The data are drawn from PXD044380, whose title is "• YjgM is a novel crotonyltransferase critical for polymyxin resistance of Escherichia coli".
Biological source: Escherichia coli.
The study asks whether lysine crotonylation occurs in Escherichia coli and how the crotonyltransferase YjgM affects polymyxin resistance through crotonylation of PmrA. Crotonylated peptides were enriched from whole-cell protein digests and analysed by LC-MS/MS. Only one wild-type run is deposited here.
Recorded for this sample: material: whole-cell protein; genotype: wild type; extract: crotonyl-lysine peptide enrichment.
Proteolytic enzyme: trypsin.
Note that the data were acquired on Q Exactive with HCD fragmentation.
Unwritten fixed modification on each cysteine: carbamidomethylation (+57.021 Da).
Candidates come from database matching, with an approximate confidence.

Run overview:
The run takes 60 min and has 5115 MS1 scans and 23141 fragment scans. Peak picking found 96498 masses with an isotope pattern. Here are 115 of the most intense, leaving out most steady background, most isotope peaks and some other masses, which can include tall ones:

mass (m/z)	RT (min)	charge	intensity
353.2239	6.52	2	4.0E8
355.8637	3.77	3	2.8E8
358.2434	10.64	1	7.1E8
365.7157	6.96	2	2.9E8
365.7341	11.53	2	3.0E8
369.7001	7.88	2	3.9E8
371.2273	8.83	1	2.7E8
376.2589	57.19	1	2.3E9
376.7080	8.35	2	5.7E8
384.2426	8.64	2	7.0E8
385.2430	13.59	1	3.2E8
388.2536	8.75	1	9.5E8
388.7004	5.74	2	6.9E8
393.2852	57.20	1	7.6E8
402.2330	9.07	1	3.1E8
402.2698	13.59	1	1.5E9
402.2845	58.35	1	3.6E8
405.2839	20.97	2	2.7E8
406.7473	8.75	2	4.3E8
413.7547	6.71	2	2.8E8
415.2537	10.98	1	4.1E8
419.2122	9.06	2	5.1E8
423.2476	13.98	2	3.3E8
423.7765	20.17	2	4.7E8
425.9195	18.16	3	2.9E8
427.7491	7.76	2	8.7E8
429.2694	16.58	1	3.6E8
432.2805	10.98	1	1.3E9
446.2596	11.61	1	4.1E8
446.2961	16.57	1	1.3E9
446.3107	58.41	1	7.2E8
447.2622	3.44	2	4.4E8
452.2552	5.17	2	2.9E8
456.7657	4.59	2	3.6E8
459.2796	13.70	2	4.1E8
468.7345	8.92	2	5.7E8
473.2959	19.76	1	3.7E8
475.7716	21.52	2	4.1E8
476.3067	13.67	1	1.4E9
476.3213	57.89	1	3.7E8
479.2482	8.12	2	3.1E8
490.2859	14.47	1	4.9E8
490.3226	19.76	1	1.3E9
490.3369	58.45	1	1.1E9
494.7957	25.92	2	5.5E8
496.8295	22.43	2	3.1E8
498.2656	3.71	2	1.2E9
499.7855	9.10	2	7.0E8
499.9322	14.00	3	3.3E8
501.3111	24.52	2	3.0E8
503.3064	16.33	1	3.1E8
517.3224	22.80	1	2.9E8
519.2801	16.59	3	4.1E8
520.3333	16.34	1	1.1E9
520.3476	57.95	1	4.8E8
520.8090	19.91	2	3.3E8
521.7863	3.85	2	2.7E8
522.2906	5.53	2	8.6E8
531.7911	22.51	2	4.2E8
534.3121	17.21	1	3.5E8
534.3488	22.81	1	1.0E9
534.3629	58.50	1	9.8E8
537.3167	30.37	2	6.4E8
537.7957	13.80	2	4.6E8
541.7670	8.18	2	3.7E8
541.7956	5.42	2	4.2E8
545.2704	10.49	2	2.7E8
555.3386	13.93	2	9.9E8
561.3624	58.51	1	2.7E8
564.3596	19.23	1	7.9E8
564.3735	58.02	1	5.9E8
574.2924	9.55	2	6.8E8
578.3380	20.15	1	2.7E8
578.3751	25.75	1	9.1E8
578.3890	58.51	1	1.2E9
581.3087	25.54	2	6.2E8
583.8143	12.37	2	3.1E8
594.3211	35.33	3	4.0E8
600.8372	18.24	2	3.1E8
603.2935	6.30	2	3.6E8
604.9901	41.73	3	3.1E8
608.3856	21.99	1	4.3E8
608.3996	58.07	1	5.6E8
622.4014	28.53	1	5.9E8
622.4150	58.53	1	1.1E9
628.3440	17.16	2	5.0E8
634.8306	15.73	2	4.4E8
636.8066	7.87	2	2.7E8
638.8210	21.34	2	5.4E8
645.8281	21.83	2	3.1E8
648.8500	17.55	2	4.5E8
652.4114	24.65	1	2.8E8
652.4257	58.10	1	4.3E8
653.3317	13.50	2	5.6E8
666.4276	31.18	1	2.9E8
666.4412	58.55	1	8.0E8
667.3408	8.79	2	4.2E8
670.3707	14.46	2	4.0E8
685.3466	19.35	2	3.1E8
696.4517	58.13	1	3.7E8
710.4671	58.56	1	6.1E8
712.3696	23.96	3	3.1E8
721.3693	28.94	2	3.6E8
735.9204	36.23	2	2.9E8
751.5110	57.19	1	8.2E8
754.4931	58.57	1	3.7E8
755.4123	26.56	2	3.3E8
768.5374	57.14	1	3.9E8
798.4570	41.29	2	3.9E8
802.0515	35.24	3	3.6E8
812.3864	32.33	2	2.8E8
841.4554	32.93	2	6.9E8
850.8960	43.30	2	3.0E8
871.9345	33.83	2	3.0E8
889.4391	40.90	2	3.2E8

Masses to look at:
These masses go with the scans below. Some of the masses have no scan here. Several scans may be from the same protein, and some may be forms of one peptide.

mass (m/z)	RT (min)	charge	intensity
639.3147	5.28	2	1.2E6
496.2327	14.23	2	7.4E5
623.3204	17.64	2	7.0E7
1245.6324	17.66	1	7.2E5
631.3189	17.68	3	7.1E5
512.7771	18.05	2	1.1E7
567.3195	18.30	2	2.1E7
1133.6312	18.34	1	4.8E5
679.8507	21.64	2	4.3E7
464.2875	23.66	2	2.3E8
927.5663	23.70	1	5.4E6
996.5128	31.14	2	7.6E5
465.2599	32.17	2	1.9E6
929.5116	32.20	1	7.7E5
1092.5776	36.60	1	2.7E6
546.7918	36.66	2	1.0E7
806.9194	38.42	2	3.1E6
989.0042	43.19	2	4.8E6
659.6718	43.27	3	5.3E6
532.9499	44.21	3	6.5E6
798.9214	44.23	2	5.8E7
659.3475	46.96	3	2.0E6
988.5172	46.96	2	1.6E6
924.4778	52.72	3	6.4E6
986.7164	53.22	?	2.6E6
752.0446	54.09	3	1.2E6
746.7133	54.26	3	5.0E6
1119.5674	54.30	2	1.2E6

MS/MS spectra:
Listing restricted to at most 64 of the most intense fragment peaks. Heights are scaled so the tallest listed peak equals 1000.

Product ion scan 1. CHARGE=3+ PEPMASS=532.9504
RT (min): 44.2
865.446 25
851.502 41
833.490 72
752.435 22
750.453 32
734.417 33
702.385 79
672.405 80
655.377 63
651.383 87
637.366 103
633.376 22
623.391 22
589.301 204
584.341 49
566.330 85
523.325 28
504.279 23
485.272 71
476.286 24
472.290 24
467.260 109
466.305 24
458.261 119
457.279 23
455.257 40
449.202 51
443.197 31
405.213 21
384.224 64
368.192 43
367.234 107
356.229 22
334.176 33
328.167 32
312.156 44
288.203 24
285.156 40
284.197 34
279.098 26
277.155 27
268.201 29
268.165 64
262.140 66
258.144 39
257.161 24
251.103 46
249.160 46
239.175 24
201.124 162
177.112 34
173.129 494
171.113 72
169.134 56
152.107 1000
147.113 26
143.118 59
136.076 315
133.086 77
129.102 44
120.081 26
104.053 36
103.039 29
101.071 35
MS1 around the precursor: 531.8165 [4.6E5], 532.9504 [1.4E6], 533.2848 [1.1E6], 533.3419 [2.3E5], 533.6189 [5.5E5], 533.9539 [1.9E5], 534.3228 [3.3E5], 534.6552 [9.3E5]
Matched peaks: {"147.113": "y1 +K", "262.140": "y2 +D", "458.261": "y3 +K[Crotonyl]", "589.301": "y4 +M", "702.385": "y5 +L", "865.446": "y6 +Y", "171.113": "b2 +VA", "284.197": "b3 +L", "504.279": "b5 +YG", "129.102": "y1-H2O", "143.118": "a2", "476.286": "a5", "334.176": "int. LYG", "405.213": "int. ALYG", "443.197": "int. MK[Crotonyl]D", "449.202": "int. YGID", "104.053": "imm M", "136.076": "imm Y"}
Call: VALYGIDYLMK[Crotonyl]DK
Estimated confidence: almost certain, 99%
Source protein: Formate acetyltransferase 1 (pflB, P09373)

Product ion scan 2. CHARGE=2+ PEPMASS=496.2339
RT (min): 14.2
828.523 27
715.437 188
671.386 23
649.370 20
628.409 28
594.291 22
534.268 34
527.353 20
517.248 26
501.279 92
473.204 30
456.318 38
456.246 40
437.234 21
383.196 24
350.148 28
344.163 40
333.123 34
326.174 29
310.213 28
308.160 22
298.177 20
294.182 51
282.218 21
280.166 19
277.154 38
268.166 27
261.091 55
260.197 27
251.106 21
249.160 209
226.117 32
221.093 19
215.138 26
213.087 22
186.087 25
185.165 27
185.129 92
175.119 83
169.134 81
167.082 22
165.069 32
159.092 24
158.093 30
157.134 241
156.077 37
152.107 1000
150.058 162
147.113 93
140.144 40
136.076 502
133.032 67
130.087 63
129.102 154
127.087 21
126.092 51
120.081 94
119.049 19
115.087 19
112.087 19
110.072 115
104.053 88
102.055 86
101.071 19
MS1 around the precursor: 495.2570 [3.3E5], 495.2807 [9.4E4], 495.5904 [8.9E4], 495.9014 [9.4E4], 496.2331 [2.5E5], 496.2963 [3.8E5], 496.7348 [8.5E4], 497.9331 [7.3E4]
Matched peaks: {"150.058": "y1 +M", "185.129": "b2 +AL", "517.248": "b5 +GQM[Oxidation]", "261.091": "y2-H2O", "649.370": "b6-CH4SO", "157.134": "a2", "101.071": "imm Q", "102.055": "imm E", "104.053": "imm M"}
Call: ALGQM[Oxidation]K[Crotonyl]EM
Estimated confidence: about even, 40%
Source protein: Formate acetyltransferase 1 (pflB, P09373), if the peptide is right

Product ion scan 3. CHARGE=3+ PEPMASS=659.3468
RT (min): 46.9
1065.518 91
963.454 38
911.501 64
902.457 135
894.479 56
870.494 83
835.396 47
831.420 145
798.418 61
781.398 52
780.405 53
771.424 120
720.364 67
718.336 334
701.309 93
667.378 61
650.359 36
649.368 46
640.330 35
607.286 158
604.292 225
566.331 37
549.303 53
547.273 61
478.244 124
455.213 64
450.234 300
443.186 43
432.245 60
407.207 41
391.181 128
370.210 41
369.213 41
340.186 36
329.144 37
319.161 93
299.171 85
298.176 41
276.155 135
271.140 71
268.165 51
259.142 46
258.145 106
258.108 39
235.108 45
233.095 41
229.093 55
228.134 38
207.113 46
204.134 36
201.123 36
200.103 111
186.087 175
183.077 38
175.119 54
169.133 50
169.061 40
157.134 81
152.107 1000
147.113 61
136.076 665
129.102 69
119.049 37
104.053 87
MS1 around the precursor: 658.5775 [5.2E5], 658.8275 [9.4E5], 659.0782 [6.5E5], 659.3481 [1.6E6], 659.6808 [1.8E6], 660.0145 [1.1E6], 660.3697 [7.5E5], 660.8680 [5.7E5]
Matched peaks: {"147.113": "y1 +K", "276.155": "y2 +E", "391.181": "y3 +D", "547.273": "y5 +GV", "604.292": "y6 +G", "718.336": "y7 +N", "831.420": "y8 +I", "902.457": "y9 +A", "1065.518": "y10 +Y", "186.087": "b2 +AN", "299.171": "b3 +L", "370.210": "b4 +A", "566.331": "b5 +K[Crotonyl]", "667.378": "b6 +T", "798.418": "b7 +M", "911.501": "b8 +L", "129.102": "y1-H2O", "258.145": "y2-H2O", "701.309": "y7-NH3", "407.207": "y8-H2O^2+", "169.061": "b2-NH3", "549.303": "b5-NH3", "649.368": "b6-H2O", "780.405": "b7-H2O", "781.398": "b7-NH3", "894.479": "b8-NH3", "207.113": "int. YA-CO", "228.134": "int. NL", "229.093": "int. NGG", "233.095": "int. TM", "235.108": "int. YA", "268.165": "int. AK[Crotonyl]", "298.176": "int. K[Crotonyl]T", "329.144": "int. GGVD", "369.213": "int. AK[Crotonyl]T", "104.053": "imm M", "136.076": "imm Y"}
Call: ANLAK[Crotonyl]TMLYAINGGVDEK
Estimated confidence: almost certain, 99%
Source protein: Formate acetyltransferase 1 (pflB, P09373)

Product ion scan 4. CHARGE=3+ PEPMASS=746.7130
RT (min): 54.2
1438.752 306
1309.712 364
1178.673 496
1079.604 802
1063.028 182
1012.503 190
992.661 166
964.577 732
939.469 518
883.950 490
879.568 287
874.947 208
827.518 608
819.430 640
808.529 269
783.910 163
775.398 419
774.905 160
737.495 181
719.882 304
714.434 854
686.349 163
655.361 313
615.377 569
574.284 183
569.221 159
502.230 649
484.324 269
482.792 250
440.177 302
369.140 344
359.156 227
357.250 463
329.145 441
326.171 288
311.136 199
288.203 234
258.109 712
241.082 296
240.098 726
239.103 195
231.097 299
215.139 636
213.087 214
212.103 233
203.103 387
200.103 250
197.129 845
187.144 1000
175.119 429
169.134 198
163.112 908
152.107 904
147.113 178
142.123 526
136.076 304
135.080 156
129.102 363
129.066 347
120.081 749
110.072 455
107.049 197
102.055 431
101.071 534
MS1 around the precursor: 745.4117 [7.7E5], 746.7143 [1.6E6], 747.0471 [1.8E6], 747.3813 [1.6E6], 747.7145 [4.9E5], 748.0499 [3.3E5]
Matched peaks: {"175.119": "y1 +R", "288.203": "y2 +L", "484.324": "y3 +K[Crotonyl]", "714.434": "y5 +VM", "827.518": "y6 +L", "964.577": "y7 +H", "482.792": "y7^2+", "1079.604": "y8 +D", "1178.673": "y9 +V", "1309.712": "y10 +M", "655.361": "y10^2+", "1438.752": "y11 +E", "719.882": "y11^2+", "783.910": "y12^2+ +Q", "819.430": "y13^2+ +A", "883.950": "y14^2+ +E", "1012.503": "y16^2+ +EQ", "1063.028": "y17^2+ +T", "215.139": "b2 +IT", "774.905": "y12-H2O^2+", "775.398": "y12-NH3^2+", "874.947": "y14-H2O^2+", "939.469": "y15-NH3^2+", "197.129": "b2-H2O", "326.171": "b3-H2O", "187.144": "a2", "200.103": "int. AQ", "203.103": "int. TE-CO", "213.087": "int. TE-H2O", "231.097": "int. TE", "240.098": "int. EQ-H2O", "258.109": "int. EQ", "311.136": "int. QEA-H2O", "329.145": "int. QEA", "359.156": "int. TEQ", "101.071": "imm Q", "102.055": "imm E", "110.072": "imm H"}
Call: ITEQEAQEMVDHLVMK[Crotonyl]LR
Estimated confidence: almost certain, 99%
Source protein: Formate acetyltransferase 1 (pflB, P09373)

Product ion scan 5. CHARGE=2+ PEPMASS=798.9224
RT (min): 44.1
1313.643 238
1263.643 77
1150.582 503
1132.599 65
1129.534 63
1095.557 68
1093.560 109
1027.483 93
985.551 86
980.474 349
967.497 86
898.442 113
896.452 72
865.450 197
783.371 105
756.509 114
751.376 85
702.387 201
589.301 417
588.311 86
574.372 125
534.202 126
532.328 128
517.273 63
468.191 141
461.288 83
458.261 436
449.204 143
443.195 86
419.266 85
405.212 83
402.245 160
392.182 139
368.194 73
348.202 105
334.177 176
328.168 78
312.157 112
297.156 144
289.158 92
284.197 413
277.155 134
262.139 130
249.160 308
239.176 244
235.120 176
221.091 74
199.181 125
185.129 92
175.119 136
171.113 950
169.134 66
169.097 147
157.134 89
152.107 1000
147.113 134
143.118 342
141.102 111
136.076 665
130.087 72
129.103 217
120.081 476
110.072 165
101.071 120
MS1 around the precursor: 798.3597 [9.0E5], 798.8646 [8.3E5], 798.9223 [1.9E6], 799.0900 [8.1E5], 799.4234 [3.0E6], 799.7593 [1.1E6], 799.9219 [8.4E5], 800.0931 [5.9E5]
Same neutral mass as scan 1, at another charge and at about the same time. Shared peaks include scan 1's b2, b3, y1, y2, y3, y4, y5 and y6.
Matched peaks: {"147.113": "y1 +K", "262.139": "y2 +D", "458.261": "y3 +K[Crotonyl]", "589.301": "y4 +M", "702.387": "y5 +L", "865.450": "y6 +Y", "980.474": "y7 +D", "1093.560": "y8 +I", "1150.582": "y9 +G", "1313.643": "y10 +Y", "171.113": "b2 +VA", "284.197": "b3 +L", "129.103": "y1-H2O", "130.087": "y1-NH3", "143.118": "a2", "157.134": "int. AL-CO", "185.129": "int. AL", "221.091": "int. YG", "249.160": "int. LY-CO", "277.155": "int. LY", "312.157": "int. K[Crotonyl]D", "328.168": "int. MK[Crotonyl]", "334.177": "int. LYG", "392.182": "int. IDY", "405.212": "int. ALYG", "443.195": "int. MK[Crotonyl]D", "449.204": "int. YGID", "136.076": "imm Y"}
Call: VALYGIDYLMK[Crotonyl]DK
Estimated confidence: almost certain, 99%
Source protein: Formate acetyltransferase 1 (pflB, P09373)

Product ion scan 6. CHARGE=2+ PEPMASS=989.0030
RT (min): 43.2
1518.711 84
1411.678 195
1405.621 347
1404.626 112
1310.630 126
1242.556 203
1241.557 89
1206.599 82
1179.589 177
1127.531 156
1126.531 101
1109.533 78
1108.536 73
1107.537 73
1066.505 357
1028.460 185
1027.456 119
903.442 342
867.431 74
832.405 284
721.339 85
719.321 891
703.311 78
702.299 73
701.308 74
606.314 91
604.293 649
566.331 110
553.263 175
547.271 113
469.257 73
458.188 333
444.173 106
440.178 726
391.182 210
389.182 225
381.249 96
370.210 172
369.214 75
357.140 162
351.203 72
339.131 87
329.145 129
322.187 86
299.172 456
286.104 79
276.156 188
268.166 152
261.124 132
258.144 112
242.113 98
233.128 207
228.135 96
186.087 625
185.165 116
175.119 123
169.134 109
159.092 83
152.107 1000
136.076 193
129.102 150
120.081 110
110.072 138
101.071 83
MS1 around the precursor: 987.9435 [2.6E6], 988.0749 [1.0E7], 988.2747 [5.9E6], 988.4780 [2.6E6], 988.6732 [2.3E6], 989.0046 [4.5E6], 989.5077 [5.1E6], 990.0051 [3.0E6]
Matched peaks: {"276.156": "y2 +EK", "391.182": "y3 +D", "547.271": "y5 +GV", "604.293": "y6 +G", "719.321": "y7 +N[Deamidated]", "832.405": "y8 +I", "903.442": "y9 +A", "1066.505": "y10 +Y", "1179.589": "y11 +L", "1310.630": "y12 +M", "1411.678": "y13 +T", "186.087": "b2 +AN", "299.172": "b3 +L", "370.210": "b4 +A", "566.331": "b5 +K[Crotonyl]", "129.102": "y1-H2O", "258.144": "y2-H2O", "701.308": "y7-H2O", "702.299": "y7-NH3", "228.135": "int. NL", "268.166": "int. AK[Crotonyl]", "329.145": "int. N[Deamidated]GGV", "351.203": "int. AK[Crotonyl]T-H2O", "369.214": "int. AK[Crotonyl]T", "381.249": "int. LAK[Crotonyl]", "136.076": "imm Y"}
Call: ANLAK[Crotonyl]TMLYAIN[Deamidated]GGVDEK
Estimated confidence: about even, 40%
Source protein: Formate acetyltransferase 1 (pflB, P09373), if the peptide is right

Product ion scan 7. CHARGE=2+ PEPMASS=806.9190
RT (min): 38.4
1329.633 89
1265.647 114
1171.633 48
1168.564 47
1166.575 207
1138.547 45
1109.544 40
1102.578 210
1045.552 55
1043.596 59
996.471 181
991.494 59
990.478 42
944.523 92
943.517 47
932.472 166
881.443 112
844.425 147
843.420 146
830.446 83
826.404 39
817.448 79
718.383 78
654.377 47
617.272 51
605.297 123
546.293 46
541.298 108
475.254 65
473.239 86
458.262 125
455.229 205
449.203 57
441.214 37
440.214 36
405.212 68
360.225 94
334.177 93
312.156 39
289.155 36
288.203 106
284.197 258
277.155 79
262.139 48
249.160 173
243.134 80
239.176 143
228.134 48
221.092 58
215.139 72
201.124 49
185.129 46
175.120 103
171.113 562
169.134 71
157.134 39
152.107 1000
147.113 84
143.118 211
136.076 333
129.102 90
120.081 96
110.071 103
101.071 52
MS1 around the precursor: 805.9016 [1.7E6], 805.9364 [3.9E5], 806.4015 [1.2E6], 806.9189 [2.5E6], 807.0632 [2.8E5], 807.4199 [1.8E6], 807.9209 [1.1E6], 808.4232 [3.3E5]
Relative to scan 5, this peptide measures about 15.99 Da heavier. Shared peaks include scan 5's b2, b3, y1, y2 and y3. Shifted by that mass: that scan's y4 to 605.297, y5 to 718.383, y6 to 881.443, y7 to 996.471, y9 to 1166.575.
Matched peaks: {"147.113": "y1 +K", "262.139": "y2 +D", "458.262": "y3 +K[Crotonyl]", "605.297": "y4 +M[Oxidation]", "718.383": "y5 +L", "881.443": "y6 +Y", "996.471": "y7 +D", "1166.575": "y9 +GI", "1329.633": "y10 +Y", "171.113": "b2 +VA", "284.197": "b3 +L", "129.102": "y1-H2O", "541.298": "y4-CH4SO", "817.448": "y6-CH4SO", "932.472": "y7-CH4SO", "1045.552": "y8-CH4SO", "1102.578": "y9-CH4SO", "1265.647": "y10-CH4SO", "143.118": "a2", "334.177": "int. LYG", "405.212": "int. ALYG", "449.203": "int. YGID", "136.076": "imm Y"}
Call: VALYGIDYLM[Oxidation]K[Crotonyl]DK
Estimated confidence: almost certain, 99%
Source protein: Formate acetyltransferase 1 (pflB, P09373)

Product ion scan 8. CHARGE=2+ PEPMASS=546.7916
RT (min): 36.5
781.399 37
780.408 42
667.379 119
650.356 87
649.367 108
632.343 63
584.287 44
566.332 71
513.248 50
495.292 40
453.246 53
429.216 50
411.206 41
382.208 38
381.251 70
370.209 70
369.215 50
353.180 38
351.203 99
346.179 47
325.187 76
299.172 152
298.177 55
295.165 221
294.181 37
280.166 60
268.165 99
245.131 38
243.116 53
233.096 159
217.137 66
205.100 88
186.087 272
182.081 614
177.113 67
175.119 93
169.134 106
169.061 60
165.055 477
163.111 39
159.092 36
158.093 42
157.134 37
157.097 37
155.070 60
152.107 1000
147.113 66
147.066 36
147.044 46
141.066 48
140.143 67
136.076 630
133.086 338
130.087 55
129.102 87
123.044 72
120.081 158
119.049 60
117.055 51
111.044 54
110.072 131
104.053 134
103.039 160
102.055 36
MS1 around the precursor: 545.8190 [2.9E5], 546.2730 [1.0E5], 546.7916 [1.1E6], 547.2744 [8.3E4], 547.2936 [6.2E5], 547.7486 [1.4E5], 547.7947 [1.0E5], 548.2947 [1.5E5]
Relative to scan 3, the neutral mass is about 883.45 Da lighter. Recurring here: scan 3's b2, b3, b4, b5 and b6.
Matched peaks: {"182.081": "y1 +Y", "295.165": "y2 +L", "186.087": "b2 +AN", "299.172": "b3 +L", "370.209": "b4 +A", "566.332": "b5 +K[Crotonyl]", "667.379": "b6 +T", "169.061": "b2-NH3", "353.180": "b4-NH3", "649.367": "b6-H2O", "650.356": "b6-NH3", "325.187": "b6-H2O^2+", "780.408": "b7-H2O", "781.399": "b7-NH3", "158.093": "a2", "346.179": "int. TML", "351.203": "int. AK[Crotonyl]T-H2O", "369.215": "int. AK[Crotonyl]T", "381.251": "int. LAK[Crotonyl]", "411.206": "int. K[Crotonyl]TM-H2O", "429.216": "int. K[Crotonyl]TM", "495.292": "int. NLAK[Crotonyl]", "104.053": "imm M", "136.076": "imm Y"}
Call: ANLAK[Crotonyl]TMLY
Estimated confidence: highly likely, 90%
Source protein: Formate acetyltransferase 1 (pflB, P09373)

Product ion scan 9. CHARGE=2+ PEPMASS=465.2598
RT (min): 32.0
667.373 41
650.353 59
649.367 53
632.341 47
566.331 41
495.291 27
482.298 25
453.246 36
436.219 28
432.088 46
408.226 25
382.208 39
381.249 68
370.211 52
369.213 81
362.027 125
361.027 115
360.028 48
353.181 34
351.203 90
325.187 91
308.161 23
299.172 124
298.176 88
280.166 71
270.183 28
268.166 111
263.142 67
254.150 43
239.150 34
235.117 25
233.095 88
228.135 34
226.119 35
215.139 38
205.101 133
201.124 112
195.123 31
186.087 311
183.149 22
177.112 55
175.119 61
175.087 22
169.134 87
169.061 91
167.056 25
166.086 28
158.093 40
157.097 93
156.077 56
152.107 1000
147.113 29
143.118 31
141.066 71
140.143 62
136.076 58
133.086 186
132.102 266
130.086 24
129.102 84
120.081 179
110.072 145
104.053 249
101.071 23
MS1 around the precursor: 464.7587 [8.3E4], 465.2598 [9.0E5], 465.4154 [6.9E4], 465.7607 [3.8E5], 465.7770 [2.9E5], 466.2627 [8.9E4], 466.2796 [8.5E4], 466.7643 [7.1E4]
Compared with scan 8, this peptide measures about 163.06 Da lighter. Shared peaks include scan 8's b2, b3, b4, b5 and b6. Moved by the same mass: that scan's y2 to 132.102 (y1 here).
Matched peaks: {"132.102": "y1 +L", "263.142": "y2 +M", "186.087": "b2 +AN", "299.172": "b3 +L", "370.211": "b4 +A", "566.331": "b5 +K[Crotonyl]", "667.373": "b6 +T", "169.061": "b2-NH3", "353.181": "b4-NH3", "649.367": "b6-H2O", "650.353": "b6-NH3", "325.187": "b6-H2O^2+", "158.093": "a2", "351.203": "int. AK[Crotonyl]T-H2O", "369.213": "int. AK[Crotonyl]T", "381.249": "int. LAK[Crotonyl]", "482.298": "int. LAK[Crotonyl]T", "495.291": "int. NLAK[Crotonyl]", "104.053": "imm M"}
Call: ANLAK[Crotonyl]TML
Estimated confidence: highly likely, 90%
Source protein: Formate acetyltransferase 1 (pflB, P09373)

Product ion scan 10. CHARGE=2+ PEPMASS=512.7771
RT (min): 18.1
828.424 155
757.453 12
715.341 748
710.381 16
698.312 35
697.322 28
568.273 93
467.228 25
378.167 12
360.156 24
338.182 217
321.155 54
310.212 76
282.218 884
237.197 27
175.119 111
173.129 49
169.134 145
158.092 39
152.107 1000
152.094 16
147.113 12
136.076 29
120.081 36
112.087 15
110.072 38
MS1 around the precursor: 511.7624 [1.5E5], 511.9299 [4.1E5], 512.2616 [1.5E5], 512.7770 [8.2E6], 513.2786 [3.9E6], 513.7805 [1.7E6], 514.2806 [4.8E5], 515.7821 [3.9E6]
Matched peaks: {"175.119": "y1 +R", "338.182": "y2 +Y", "467.228": "y3 +E", "568.273": "y4 +T", "715.341": "y5 +F", "828.424": "y6 +I", "310.212": "b2 +K[Crotonyl]I", "158.092": "y1-NH3", "321.155": "y2-NH3", "698.312": "y5-NH3", "169.134": "a1", "282.218": "a2", "360.156": "int. FTE-H2O", "378.167": "int. FTE", "112.087": "imm R-NH3", "120.081": "imm F", "136.076": "imm Y"}
Call: K[Crotonyl]IFTEYR
Estimated confidence: almost certain, 99%
Source protein: Formate acetyltransferase 1 (pflB, P09373)

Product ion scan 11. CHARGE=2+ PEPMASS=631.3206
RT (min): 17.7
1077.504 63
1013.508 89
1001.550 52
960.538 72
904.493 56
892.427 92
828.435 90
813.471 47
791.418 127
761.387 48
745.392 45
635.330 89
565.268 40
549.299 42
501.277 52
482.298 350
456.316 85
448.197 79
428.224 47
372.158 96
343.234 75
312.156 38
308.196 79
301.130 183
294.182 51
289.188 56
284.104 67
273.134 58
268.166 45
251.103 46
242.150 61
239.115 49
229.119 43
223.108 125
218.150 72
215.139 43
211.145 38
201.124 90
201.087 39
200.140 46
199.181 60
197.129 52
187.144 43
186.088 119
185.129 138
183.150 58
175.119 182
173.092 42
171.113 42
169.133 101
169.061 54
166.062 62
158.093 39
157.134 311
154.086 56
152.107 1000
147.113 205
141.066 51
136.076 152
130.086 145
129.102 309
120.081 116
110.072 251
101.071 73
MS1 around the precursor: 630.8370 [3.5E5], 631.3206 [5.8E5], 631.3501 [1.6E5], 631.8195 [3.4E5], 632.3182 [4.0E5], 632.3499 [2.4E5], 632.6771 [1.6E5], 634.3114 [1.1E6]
Matched peaks: {"147.113": "y1 +K", "218.150": "y2 +A", "289.188": "y3 +A", "565.268": "y5 +EM[Oxidation]", "761.387": "y6 +K[Crotonyl]", "892.427": "y7 +M", "1077.504": "y9 +GQ", "185.129": "b2 +AL", "242.150": "b3 +G", "129.102": "y1-H2O", "130.086": "y1-NH3", "200.140": "y2-H2O", "201.124": "y2-NH3", "828.435": "y7-CH4SO", "1013.508": "y9-CH4SO", "157.134": "a2", "101.071": "imm Q"}
Call: ALGQMK[Crotonyl]EM[Oxidation]AAK
Estimated confidence: more likely than not, 80%
Alternative assignments: ALGQM[Oxidation]K[Crotonyl]EMAAK (less likely, 20%)
Source protein: Formate acetyltransferase 1 (pflB, P09373)

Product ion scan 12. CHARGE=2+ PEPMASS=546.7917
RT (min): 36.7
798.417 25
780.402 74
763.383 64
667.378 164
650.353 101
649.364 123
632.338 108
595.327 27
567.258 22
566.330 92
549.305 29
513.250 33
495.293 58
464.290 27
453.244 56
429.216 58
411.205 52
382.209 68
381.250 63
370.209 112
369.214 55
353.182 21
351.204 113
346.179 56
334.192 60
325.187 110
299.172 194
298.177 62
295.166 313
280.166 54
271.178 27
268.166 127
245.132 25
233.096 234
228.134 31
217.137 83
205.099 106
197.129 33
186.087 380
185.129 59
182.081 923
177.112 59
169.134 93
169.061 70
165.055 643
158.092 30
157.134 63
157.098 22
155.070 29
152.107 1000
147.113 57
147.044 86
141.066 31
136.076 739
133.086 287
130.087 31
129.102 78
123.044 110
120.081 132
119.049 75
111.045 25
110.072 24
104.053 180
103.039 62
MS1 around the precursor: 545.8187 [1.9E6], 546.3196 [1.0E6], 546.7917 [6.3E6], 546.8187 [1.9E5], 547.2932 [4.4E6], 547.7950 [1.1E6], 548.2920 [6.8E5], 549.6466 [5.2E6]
The same precursor as scan 8 and at about the same time. Shared peaks include that scan's b2, b3, b4, b5, b6, y1 and y2.
Matched peaks: {"182.081": "y1 +Y", "295.166": "y2 +L", "186.087": "b2 +AN", "299.172": "b3 +L", "370.209": "b4 +A", "566.330": "b5 +K[Crotonyl]", "667.378": "b6 +T", "334.192": "b6^2+", "798.417": "b7 +M", "169.061": "b2-NH3", "353.182": "b4-NH3", "549.305": "b5-NH3", "649.364": "b6-H2O", "650.353": "b6-NH3", "325.187": "b6-H2O^2+", "780.402": "b7-H2O", "158.092": "a2", "271.178": "a3", "157.134": "int. LA-CO", "185.129": "int. LA", "205.099": "int. TM-CO", "217.137": "int. ML-CO", "228.134": "int. NL", "233.096": "int. TM", "245.132": "int. ML", "268.166": "int. AK[Crotonyl]", "280.166": "int. K[Crotonyl]T-H2O", "298.177": "int. K[Crotonyl]T", "346.179": "int. TML", "351.204": "int. AK[Crotonyl]T-H2O", "369.214": "int. AK[Crotonyl]T", "381.250": "int. LAK[Crotonyl]", "411.205": "int. K[Crotonyl]TM-H2O", "429.216": "int. K[Crotonyl]TM", "495.293": "int. NLAK[Crotonyl]", "104.053": "imm M", "136.076": "imm Y"}
Call: ANLAK[Crotonyl]TMLY
Estimated confidence: highly likely, 90%
Source protein: Formate acetyltransferase 1 (pflB, P09373)

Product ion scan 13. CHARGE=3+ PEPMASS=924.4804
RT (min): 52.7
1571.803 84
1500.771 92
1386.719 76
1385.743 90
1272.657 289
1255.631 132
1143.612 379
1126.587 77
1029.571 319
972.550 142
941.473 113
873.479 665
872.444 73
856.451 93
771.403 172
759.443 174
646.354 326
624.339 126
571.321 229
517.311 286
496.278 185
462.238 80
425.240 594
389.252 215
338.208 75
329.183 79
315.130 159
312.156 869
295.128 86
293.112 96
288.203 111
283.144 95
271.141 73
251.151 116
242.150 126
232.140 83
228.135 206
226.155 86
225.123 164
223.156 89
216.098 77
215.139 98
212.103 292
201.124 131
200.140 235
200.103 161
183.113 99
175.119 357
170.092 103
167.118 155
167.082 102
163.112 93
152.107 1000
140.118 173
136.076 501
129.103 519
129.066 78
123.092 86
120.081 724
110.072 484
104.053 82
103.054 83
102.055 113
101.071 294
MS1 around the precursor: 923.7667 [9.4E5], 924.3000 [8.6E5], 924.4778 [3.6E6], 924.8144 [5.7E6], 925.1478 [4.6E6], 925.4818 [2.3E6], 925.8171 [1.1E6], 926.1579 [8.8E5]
Matched peaks: {"175.119": "y1 +R", "288.203": "y2 +I", "389.252": "y3 +T", "517.311": "y4 +Q", "646.354": "y5 +E", "759.443": "y6 +L", "873.479": "y7 +N", "972.550": "y8 +V", "1029.571": "y9 +G", "1143.612": "y10 +N", "1272.657": "y11 +E", "1385.743": "y12 +L", "1500.771": "y13 +D", "1571.803": "y14 +A", "312.156": "b2 +DK[Crotonyl]", "425.240": "b3 +L", "496.278": "b4 +A", "624.339": "b5 +Q", "771.403": "b6 +F", "856.451": "y7-NH3", "1126.587": "y10-NH3", "1255.631": "y11-NH3", "295.128": "b2-NH3", "941.473": "b8-H2O", "183.113": "int. SL-H2O", "200.103": "int. AQ", "200.140": "int. NL-CO", "201.124": "int. SL", "215.139": "int. TI", "228.135": "int. NL", "242.150": "int. LQ", "271.141": "int. NGV", "315.130": "int. QAD", "329.183": "int. SLQ", "101.071": "imm Q", "102.055": "imm E", "120.081": "imm F"}
Call: DK[Crotonyl]LAQFTSLQADLENGVNLEQTIR
Estimated confidence: almost certain, 99%
Source protein: Formate acetyltransferase 1 (pflB, P09373)

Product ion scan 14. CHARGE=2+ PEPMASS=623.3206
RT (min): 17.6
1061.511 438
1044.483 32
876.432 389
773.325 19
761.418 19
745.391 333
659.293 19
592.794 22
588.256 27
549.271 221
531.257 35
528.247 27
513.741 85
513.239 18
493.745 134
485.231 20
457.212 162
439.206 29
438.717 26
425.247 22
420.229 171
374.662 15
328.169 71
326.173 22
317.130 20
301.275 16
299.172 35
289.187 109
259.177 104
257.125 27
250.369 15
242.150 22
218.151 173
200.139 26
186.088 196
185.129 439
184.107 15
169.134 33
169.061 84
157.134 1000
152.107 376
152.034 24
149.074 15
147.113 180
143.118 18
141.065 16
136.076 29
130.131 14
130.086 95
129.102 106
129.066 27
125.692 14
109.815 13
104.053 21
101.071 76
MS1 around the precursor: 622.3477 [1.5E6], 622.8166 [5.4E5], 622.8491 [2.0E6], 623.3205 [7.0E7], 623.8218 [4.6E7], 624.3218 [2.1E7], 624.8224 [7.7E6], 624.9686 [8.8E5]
Matched peaks: {"147.113": "y1 +K", "218.151": "y2 +A", "289.187": "y3 +A", "420.229": "y4 +M", "549.271": "y5 +E", "745.391": "y6 +K[Crotonyl]", "876.432": "y7 +M", "438.717": "y7^2+", "1061.511": "y9 +GQ", "531.257": "y9^2+", "185.129": "b2 +AL", "242.150": "b3 +G", "129.102": "y1-H2O", "130.086": "y1-NH3", "200.139": "y2-H2O", "493.745": "y8-H2O^2+", "1044.483": "y9-NH3", "157.134": "a2", "186.088": "int. GQ", "299.172": "int. LGQ", "317.130": "int. GQM", "326.173": "int. K[Crotonyl]E", "328.169": "int. MK[Crotonyl]", "457.212": "int. MK[Crotonyl]E", "528.247": "int. K[Crotonyl]EMA", "588.256": "int. MK[Crotonyl]EM", "101.071": "imm Q", "104.053": "imm M"}
Call: ALGQMK[Crotonyl]EMAAK
Estimated confidence: almost certain, 99%
Source protein: Formate acetyltransferase 1 (pflB, P09373)

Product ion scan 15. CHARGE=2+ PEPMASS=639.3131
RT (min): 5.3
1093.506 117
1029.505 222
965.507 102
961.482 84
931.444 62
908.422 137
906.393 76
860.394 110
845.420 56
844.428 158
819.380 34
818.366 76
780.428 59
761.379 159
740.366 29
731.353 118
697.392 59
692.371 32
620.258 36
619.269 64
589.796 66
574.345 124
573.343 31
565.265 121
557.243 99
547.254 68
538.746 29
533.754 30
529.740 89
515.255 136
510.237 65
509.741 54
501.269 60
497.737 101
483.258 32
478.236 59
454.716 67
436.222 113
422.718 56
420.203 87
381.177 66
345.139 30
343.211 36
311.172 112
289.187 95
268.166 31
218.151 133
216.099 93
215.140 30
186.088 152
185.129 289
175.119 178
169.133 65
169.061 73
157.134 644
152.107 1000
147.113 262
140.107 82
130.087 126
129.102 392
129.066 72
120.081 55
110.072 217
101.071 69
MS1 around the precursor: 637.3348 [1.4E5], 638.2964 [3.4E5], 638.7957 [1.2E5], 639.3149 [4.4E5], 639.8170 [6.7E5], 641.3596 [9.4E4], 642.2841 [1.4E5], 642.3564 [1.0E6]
Against scan 14, the neutral mass is about 31.98 Da heavier. Recurring here: that scan's b2, y1, y2 and y3. Shifted by that mass, divided by the ion's charge: scan 14's y7 to 908.422, y7^2+ to 454.716, y9 to 1093.506, y9^2+ to 547.254.
Matched peaks: {"147.113": "y1 +K", "218.151": "y2 +A", "289.187": "y3 +A", "436.222": "y4 +M[Oxidation]", "565.265": "y5 +E", "908.422": "y7 +M[Oxidation]K[Crotonyl]", "454.716": "y7^2+", "1093.506": "y9 +GQ", "547.254": "y9^2+", "185.129": "b2 +AL", "129.102": "y1-H2O", "130.087": "y1-NH3", "501.269": "y5-CH4SO", "697.392": "y6-CH4SO", "844.428": "y7-CH4SO", "422.718": "y7-CH4SO^2+", "509.741": "y8-H2O^2+", "1029.505": "y9-CH4SO", "515.255": "y9-CH4SO^2+", "538.746": "y9-NH3^2+", "157.134": "a2", "101.071": "imm Q"}
Call: ALGQM[Oxidation]K[Crotonyl]EM[Oxidation]AAK
Estimated confidence: almost certain, 99%
Source protein: Formate acetyltransferase 1 (pflB, P09373)

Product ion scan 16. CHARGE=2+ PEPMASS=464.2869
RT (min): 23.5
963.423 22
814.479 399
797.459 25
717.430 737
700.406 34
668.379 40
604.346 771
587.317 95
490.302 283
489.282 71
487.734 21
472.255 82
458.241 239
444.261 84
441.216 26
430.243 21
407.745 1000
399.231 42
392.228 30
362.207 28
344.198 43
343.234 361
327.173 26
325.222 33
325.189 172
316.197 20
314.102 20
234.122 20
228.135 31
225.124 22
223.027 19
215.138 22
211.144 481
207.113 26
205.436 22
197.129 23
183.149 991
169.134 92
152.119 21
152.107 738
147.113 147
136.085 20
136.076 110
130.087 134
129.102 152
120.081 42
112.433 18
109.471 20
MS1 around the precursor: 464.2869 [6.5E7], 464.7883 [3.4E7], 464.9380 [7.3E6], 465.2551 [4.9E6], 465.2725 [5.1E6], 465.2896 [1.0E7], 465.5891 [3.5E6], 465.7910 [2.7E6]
Matched peaks: {"147.113": "y1 +K", "343.234": "y2 +K[Crotonyl]", "490.302": "y3 +F", "604.346": "y4 +N", "717.430": "y5 +L", "814.479": "y6 +P", "407.745": "y6^2+", "211.144": "b2 +LP", "129.102": "y1-H2O", "130.087": "y1-NH3", "325.222": "y2-H2O", "587.317": "y4-NH3", "700.406": "y5-NH3", "797.459": "y6-NH3", "399.231": "y6-NH3^2+", "183.149": "a2", "228.135": "int. LN", "325.189": "int. PLN", "344.198": "int. FK[Crotonyl]", "458.241": "int. NFK[Crotonyl]", "472.255": "int. PLNF", "668.379": "int. PLNFK[Crotonyl]", "120.081": "imm F"}
Call: LPLNFK[Crotonyl]K
Estimated confidence: almost certain, 99%
Source protein: Formate acetyltransferase 1 (pflB, P09373)

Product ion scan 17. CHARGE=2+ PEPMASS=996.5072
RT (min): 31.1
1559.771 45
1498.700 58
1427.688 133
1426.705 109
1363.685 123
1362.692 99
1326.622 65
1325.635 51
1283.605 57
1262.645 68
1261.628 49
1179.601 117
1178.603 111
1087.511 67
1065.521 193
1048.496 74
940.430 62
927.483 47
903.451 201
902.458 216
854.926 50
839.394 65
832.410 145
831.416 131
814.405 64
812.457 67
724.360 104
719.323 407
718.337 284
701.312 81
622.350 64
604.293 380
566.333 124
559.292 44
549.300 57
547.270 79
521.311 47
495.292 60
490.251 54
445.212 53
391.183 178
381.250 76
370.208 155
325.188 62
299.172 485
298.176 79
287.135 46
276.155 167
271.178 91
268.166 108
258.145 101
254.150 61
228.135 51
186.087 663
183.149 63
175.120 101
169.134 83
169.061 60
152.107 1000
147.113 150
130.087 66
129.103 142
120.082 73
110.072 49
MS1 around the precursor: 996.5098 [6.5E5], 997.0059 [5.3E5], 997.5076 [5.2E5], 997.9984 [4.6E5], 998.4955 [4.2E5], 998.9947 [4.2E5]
Against scan 3, the neutral mass is about 15.98 Da heavier. The peaks in common include that scan's y2, y3, y5, y6, y7, y8, y9 and y10. Shifted by that mass: scan 3's b7 to 814.405.
Matched peaks: {"147.113": "y1 +K", "276.155": "y2 +E", "391.183": "y3 +D", "490.251": "y4 +V", "547.270": "y5 +G", "604.293": "y6 +G", "718.337": "y7 +N", "831.416": "y8 +I", "902.458": "y9 +A", "1065.521": "y10 +Y", "1178.603": "y11 +L", "1325.635": "y12 +M[Oxidation]", "1426.705": "y13 +T", "186.087": "b2 +AN", "299.172": "b3 +L", "370.208": "b4 +A", "566.333": "b5 +K[Crotonyl]", "814.405": "b7 +TM[Oxidation]", "129.103": "y1-H2O", "130.087": "y1-NH3", "258.145": "y2-H2O", "701.312": "y7-NH3", "1048.496": "y10-NH3", "1362.692": "y13-CH4SO", "169.061": "b2-NH3", "549.300": "b5-NH3", "271.178": "a3", "228.135": "int. NL", "268.166": "int. AK[Crotonyl]", "298.176": "int. K[Crotonyl]T", "381.250": "int. LAK[Crotonyl]", "445.212": "int. K[Crotonyl]TM[Oxidation]", "495.292": "int. NLAK[Crotonyl]", "1179.601": "y11 iso1", "1363.685": "y13-CH4SO iso1"}
Call: ANLAK[Crotonyl]TM[Oxidation]LYAINGGVDEK
Estimated confidence: almost certain, 99%
Source protein: Formate acetyltransferase 1 (pflB, P09373)

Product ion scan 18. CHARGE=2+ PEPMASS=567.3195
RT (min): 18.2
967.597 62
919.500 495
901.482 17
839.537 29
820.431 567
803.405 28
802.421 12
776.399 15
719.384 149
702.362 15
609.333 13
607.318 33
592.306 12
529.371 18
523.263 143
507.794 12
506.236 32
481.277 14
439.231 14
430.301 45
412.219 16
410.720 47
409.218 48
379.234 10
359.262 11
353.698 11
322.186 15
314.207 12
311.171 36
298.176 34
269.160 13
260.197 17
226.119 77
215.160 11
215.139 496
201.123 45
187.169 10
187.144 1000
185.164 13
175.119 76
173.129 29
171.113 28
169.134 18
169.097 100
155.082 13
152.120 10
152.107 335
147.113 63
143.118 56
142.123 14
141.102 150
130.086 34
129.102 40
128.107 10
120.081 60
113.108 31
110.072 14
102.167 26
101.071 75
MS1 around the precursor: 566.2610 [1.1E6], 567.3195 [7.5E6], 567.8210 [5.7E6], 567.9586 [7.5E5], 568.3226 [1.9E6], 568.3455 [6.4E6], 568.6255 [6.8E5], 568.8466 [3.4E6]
Matched peaks: {"175.119": "y1 +R", "322.186": "y2 +F", "409.218": "y3 +S", "523.263": "y4 +N", "719.384": "y5 +K[Crotonyl]", "820.431": "y6 +T", "410.720": "y6^2+", "919.500": "y7 +V", "215.139": "b2 +TL", "314.207": "b3 +V", "506.236": "y4-NH3", "702.362": "y5-NH3", "802.421": "y6-H2O", "803.405": "y6-NH3", "901.482": "y7-H2O", "507.794": "y8-H2O^2+", "187.144": "a2", "173.129": "int. VT-CO", "201.123": "int. VT", "298.176": "int. TK[Crotonyl]", "311.171": "int. K[Crotonyl]N", "412.219": "int. TK[Crotonyl]N", "120.081": "imm F"}
Call: TLVTK[Crotonyl]NSFR
Estimated confidence: almost certain, 99%
Source protein: Formate acetyltransferase 1 (pflB, P09373) (or a close relative)

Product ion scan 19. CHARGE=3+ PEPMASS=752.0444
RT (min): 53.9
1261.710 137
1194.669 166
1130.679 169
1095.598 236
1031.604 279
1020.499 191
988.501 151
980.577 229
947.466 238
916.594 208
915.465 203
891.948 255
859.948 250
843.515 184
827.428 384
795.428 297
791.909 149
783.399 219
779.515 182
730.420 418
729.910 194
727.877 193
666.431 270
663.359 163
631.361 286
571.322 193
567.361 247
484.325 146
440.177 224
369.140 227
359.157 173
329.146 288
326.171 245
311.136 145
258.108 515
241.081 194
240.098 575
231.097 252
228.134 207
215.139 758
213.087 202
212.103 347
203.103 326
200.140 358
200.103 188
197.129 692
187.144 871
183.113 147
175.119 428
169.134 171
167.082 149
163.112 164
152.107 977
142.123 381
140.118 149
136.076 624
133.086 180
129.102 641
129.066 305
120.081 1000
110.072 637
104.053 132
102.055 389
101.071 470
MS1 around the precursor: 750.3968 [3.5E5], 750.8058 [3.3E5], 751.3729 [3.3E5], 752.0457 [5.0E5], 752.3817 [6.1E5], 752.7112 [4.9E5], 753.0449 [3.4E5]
Compared with scan 4, the neutral mass is about 15.99 Da heavier. Recurring here: that scan's b2, y1 and y3. Moved by the same mass, divided by the ion's charge: scan 4's y6 to 843.515, y7 to 980.577, y8 to 1095.598, y9 to 1194.669, y10^2+ to 663.359.
Matched peaks: {"175.119": "y1 +R", "484.325": "y3 +K[Crotonyl]L", "631.361": "y4 +M[Oxidation]", "843.515": "y6 +LV", "980.577": "y7 +H", "1095.598": "y8 +D", "1194.669": "y9 +V", "663.359": "y10^2+ +M", "727.877": "y11^2+ +E", "791.909": "y12^2+ +Q", "827.428": "y13^2+ +A", "891.948": "y14^2+ +E", "1020.499": "y16^2+ +EQ", "215.139": "b2 +IT", "567.361": "y4-CH4SO", "666.431": "y5-CH4SO", "779.515": "y6-CH4SO", "1031.604": "y8-CH4SO", "1261.710": "y10-CH4SO", "783.399": "y12-NH3^2+", "795.428": "y13-CH4SO^2+", "859.948": "y14-CH4SO^2+", "947.466": "y15-NH3^2+", "988.501": "y16-CH4SO^2+", "197.129": "b2-H2O", "326.171": "b3-H2O", "187.144": "a2", "311.136": "int. QEA-H2O", "329.146": "int. QEA", "359.157": "int. TEQ", "101.071": "imm Q", "102.055": "imm E", "104.053": "imm M", "110.072": "imm H"}
Call: ITEQEAQEMVDHLVM[Oxidation]K[Crotonyl]LR
Estimated confidence: almost certain, 99%
Source protein: Formate acetyltransferase 1 (pflB, P09373)

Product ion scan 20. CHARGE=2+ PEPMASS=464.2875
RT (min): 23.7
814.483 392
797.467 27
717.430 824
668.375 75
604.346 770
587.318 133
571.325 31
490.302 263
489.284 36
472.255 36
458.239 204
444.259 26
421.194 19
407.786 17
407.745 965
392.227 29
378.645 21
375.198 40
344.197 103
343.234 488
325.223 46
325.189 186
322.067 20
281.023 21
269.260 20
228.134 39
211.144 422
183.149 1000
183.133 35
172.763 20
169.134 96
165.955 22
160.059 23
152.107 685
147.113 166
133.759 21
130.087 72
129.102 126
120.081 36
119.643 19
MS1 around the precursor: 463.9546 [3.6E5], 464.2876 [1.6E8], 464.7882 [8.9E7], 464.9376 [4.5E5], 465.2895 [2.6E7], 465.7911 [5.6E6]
Same precursor as scan 16 and at about the same time. Recurring here: scan 16's b2, y1, y2, y3, y4, y5, y6 and y6^2+.
Matched peaks: {"147.113": "y1 +K", "343.234": "y2 +K[Crotonyl]", "490.302": "y3 +F", "604.346": "y4 +N", "717.430": "y5 +L", "814.483": "y6 +P", "407.745": "y6^2+", "211.144": "b2 +LP", "129.102": "y1-H2O", "130.087": "y1-NH3", "325.223": "y2-H2O", "587.318": "y4-NH3", "183.149": "a2", "228.134": "int. LN", "325.189": "int. PLN", "344.197": "int. FK[Crotonyl]", "458.239": "int. NFK[Crotonyl]", "472.255": "int. PLNF", "571.325": "int. LNFK[Crotonyl]", "668.375": "int. PLNFK[Crotonyl]", "120.081": "imm F"}
Call: LPLNFK[Crotonyl]K
Estimated confidence: almost certain, 99%
Source protein: Formate acetyltransferase 1 (pflB, P09373)

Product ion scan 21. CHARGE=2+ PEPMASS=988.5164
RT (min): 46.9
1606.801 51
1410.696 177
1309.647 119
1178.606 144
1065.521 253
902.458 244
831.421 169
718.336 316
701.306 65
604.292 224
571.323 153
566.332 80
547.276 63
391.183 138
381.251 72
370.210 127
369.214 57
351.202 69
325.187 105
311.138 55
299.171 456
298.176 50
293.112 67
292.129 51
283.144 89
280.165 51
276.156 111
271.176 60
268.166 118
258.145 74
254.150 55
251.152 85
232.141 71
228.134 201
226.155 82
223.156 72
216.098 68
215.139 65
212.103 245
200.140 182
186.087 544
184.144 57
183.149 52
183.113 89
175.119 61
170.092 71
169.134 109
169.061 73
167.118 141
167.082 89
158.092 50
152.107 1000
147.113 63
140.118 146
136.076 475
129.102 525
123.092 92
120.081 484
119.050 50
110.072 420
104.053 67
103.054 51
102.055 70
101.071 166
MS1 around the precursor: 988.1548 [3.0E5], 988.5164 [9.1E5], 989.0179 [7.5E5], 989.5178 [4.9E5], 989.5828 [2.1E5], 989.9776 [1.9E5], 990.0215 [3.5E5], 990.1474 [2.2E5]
Same neutral mass as scan 3, in a different charge state and at about the same time. Recurring here: scan 3's y2, y3, y5, y6, y7, y8, y9 and y10.
Matched peaks: {"147.113": "y1 +K", "276.156": "y2 +E", "391.183": "y3 +D", "547.276": "y5 +GV", "604.292": "y6 +G", "718.336": "y7 +N", "831.421": "y8 +I", "902.458": "y9 +A", "1065.521": "y10 +Y", "1178.606": "y11 +L", "1309.647": "y12 +M", "1410.696": "y13 +T", "186.087": "b2 +AN", "299.171": "b3 +L", "370.210": "b4 +A", "566.332": "b5 +K[Crotonyl]", "129.102": "y1-H2O", "258.145": "y2-H2O", "701.306": "y7-NH3", "169.061": "b2-NH3", "158.092": "a2", "271.176": "a3", "200.140": "int. NL-CO", "228.134": "int. NL", "268.166": "int. AK[Crotonyl]", "280.165": "int. K[Crotonyl]T-H2O", "298.176": "int. K[Crotonyl]T", "351.202": "int. AK[Crotonyl]T-H2O", "369.214": "int. AK[Crotonyl]T", "381.251": "int. LAK[Crotonyl]", "102.055": "imm E", "104.053": "imm M", "136.076": "imm Y"}
Call: ANLAK[Crotonyl]TMLYAINGGVDEK
Estimated confidence: almost certain, 99%
Source protein: Formate acetyltransferase 1 (pflB, P09373)

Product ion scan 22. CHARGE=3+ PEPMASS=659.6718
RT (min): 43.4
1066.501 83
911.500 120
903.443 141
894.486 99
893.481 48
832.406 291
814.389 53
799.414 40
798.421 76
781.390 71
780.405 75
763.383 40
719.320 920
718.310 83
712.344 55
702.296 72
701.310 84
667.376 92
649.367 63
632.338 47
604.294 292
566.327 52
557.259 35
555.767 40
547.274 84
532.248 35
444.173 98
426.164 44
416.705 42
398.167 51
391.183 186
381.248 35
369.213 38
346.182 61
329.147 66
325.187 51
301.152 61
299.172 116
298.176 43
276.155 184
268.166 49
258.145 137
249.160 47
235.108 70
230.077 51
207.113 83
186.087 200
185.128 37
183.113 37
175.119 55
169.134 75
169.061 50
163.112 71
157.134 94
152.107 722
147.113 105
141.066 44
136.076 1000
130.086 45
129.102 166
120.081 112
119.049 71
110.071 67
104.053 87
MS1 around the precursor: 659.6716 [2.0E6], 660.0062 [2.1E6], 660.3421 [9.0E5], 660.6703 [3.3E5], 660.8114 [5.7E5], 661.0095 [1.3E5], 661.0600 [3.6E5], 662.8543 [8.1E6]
Against scan 3, the neutral mass is about 0.97 Da heavier. The peaks in common include that scan's b6, b7, b8, y1, y2, y3, y5 and y6. Moved by the same mass: scan 3's y7 to 719.320, y8 to 832.406, y9 to 903.443, y10 to 1066.501.
Matched peaks: {"147.113": "y1 +K", "276.155": "y2 +E", "391.183": "y3 +D", "547.274": "y5 +GV", "604.294": "y6 +G", "719.320": "y7 +N[Deamidated]", "832.406": "y8 +I", "416.705": "y8^2+", "903.443": "y9 +A", "1066.501": "y10 +Y", "186.087": "b2 +AN", "299.172": "b3 +L", "566.327": "b5 +AK[Crotonyl]", "667.376": "b6 +T", "798.421": "b7 +M", "911.500": "b8 +L", "129.102": "y1-H2O", "130.086": "y1-NH3", "258.145": "y2-H2O", "701.310": "y7-H2O", "702.296": "y7-NH3", "814.389": "y8-H2O", "169.061": "b2-NH3", "649.367": "b6-H2O", "325.187": "b6-H2O^2+", "780.405": "b7-H2O", "781.390": "b7-NH3", "894.486": "b8-NH3", "157.134": "int. LA-CO", "185.128": "int. LA", "207.113": "int. YA-CO", "230.077": "int. N[Deamidated]GG", "235.108": "int. YA", "268.166": "int. AK[Crotonyl]", "298.176": "int. K[Crotonyl]T", "329.147": "int. N[Deamidated]GGV", "346.182": "int. TML", "369.213": "int. AK[Crotonyl]T", "381.248": "int. LAK[Crotonyl]", "104.053": "imm M", "136.076": "imm Y"}
Call: ANLAK[Crotonyl]TMLYAIN[Deamidated]GGVDEK
Estimated confidence: highly likely, 90%
Source protein: Formate acetyltransferase 1 (pflB, P09373)

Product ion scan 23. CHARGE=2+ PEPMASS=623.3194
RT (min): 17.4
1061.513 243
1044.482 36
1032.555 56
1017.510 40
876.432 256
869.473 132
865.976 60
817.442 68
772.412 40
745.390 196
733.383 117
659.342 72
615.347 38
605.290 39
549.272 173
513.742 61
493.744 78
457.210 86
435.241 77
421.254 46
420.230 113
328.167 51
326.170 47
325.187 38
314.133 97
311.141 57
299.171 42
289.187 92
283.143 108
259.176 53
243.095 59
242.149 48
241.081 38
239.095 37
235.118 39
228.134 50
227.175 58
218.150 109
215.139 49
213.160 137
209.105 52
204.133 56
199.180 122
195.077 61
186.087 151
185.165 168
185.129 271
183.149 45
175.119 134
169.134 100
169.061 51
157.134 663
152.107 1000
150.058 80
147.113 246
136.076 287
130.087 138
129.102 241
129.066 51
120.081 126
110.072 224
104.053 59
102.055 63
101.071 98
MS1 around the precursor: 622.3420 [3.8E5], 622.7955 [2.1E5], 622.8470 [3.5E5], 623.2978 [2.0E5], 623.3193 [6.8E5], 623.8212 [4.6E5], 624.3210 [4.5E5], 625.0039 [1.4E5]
Same precursor as scan 14 and at about the same time. The peaks in common include that scan's y1, y2, y3, y4, y5, y6, y7 and y9.
Matched peaks: {"147.113": "y1 +K", "218.150": "y2 +A", "289.187": "y3 +A", "420.230": "y4 +M", "549.272": "y5 +E", "745.390": "y6 +K[Crotonyl]", "876.432": "y7 +M", "1061.513": "y9 +GQ", "185.129": "b2 +AL", "242.149": "b3 +G", "129.102": "y1-H2O", "130.087": "y1-NH3", "493.744": "y8-H2O^2+", "1044.482": "y9-NH3", "157.134": "a2", "299.171": "int. LGQ", "457.210": "int. MK[Crotonyl]E", "101.071": "imm Q", "102.055": "imm E", "104.053": "imm M"}
Call: ALGQMK[Crotonyl]EMAAK
Estimated confidence: almost certain, 99%
Source protein: Formate acetyltransferase 1 (pflB, P09373)

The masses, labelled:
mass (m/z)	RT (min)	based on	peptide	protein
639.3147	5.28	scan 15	ALGQM[Oxidation]K[Crotonyl]EM[Oxidation]AAK	pflB
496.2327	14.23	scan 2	ALGQM[Oxidation]K[Crotonyl]EM (only a guess)	pflB, if the peptide is right
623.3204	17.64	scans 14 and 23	ALGQMK[Crotonyl]EMAAK	pflB
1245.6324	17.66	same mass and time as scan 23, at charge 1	ALGQMK[Crotonyl]EMAAK	pflB
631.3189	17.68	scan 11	ALGQMK[Crotonyl]EM[Oxidation]AAK (site uncertain)	pflB
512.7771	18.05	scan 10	K[Crotonyl]IFTEYR	pflB
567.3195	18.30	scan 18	TLVTK[Crotonyl]NSFR	pflB (or a close relative)
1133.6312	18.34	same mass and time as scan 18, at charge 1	TLVTK[Crotonyl]NSFR	pflB (or a close relative)
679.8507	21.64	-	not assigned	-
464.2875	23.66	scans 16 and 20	LPLNFK[Crotonyl]K	pflB
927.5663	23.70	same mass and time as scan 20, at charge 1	LPLNFK[Crotonyl]K	pflB
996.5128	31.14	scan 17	ANLAK[Crotonyl]TM[Oxidation]LYAINGGVDEK	pflB
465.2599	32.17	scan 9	ANLAK[Crotonyl]TML	pflB
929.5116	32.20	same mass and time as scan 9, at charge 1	ANLAK[Crotonyl]TML	pflB
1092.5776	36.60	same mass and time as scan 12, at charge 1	ANLAK[Crotonyl]TMLY	pflB
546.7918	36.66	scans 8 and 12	ANLAK[Crotonyl]TMLY	pflB
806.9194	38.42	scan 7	VALYGIDYLM[Oxidation]K[Crotonyl]DK	pflB
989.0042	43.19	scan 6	ANLAK[Crotonyl]TMLYAIN[Deamidated]GGVDEK (only a guess)	pflB, if the peptide is right
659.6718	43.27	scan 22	ANLAK[Crotonyl]TMLYAIN[Deamidated]GGVDEK	pflB
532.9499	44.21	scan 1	VALYGIDYLMK[Crotonyl]DK	pflB
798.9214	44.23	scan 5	VALYGIDYLMK[Crotonyl]DK	pflB
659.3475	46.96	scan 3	ANLAK[Crotonyl]TMLYAINGGVDEK	pflB
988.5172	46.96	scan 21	ANLAK[Crotonyl]TMLYAINGGVDEK	pflB
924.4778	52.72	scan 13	DK[Crotonyl]LAQFTSLQADLENGVNLEQTIR	pflB
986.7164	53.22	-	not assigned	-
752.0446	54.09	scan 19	ITEQEAQEMVDHLVM[Oxidation]K[Crotonyl]LR	pflB
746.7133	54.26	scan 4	ITEQEAQEMVDHLVMK[Crotonyl]LR	pflB
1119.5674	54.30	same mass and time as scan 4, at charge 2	ITEQEAQEMVDHLVMK[Crotonyl]LR	pflB

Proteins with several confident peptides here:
- Scans 1, 3, 4, 5, 7, 8, 9, 10, 11, 12, 13, 14, 15, 16, 17, 18, 19, 20, 21, 22 and 23: 10 peptides of Formate acetyltransferase 1 (pflB, P09373). These scans cover residues 136-142, 185-219, 230-240, 297-314, 348-356, 380-386 and 437-454 of its 760 residues. 1 of the peptides could also come from a close relative. Scans 2 and 6 may belong here too.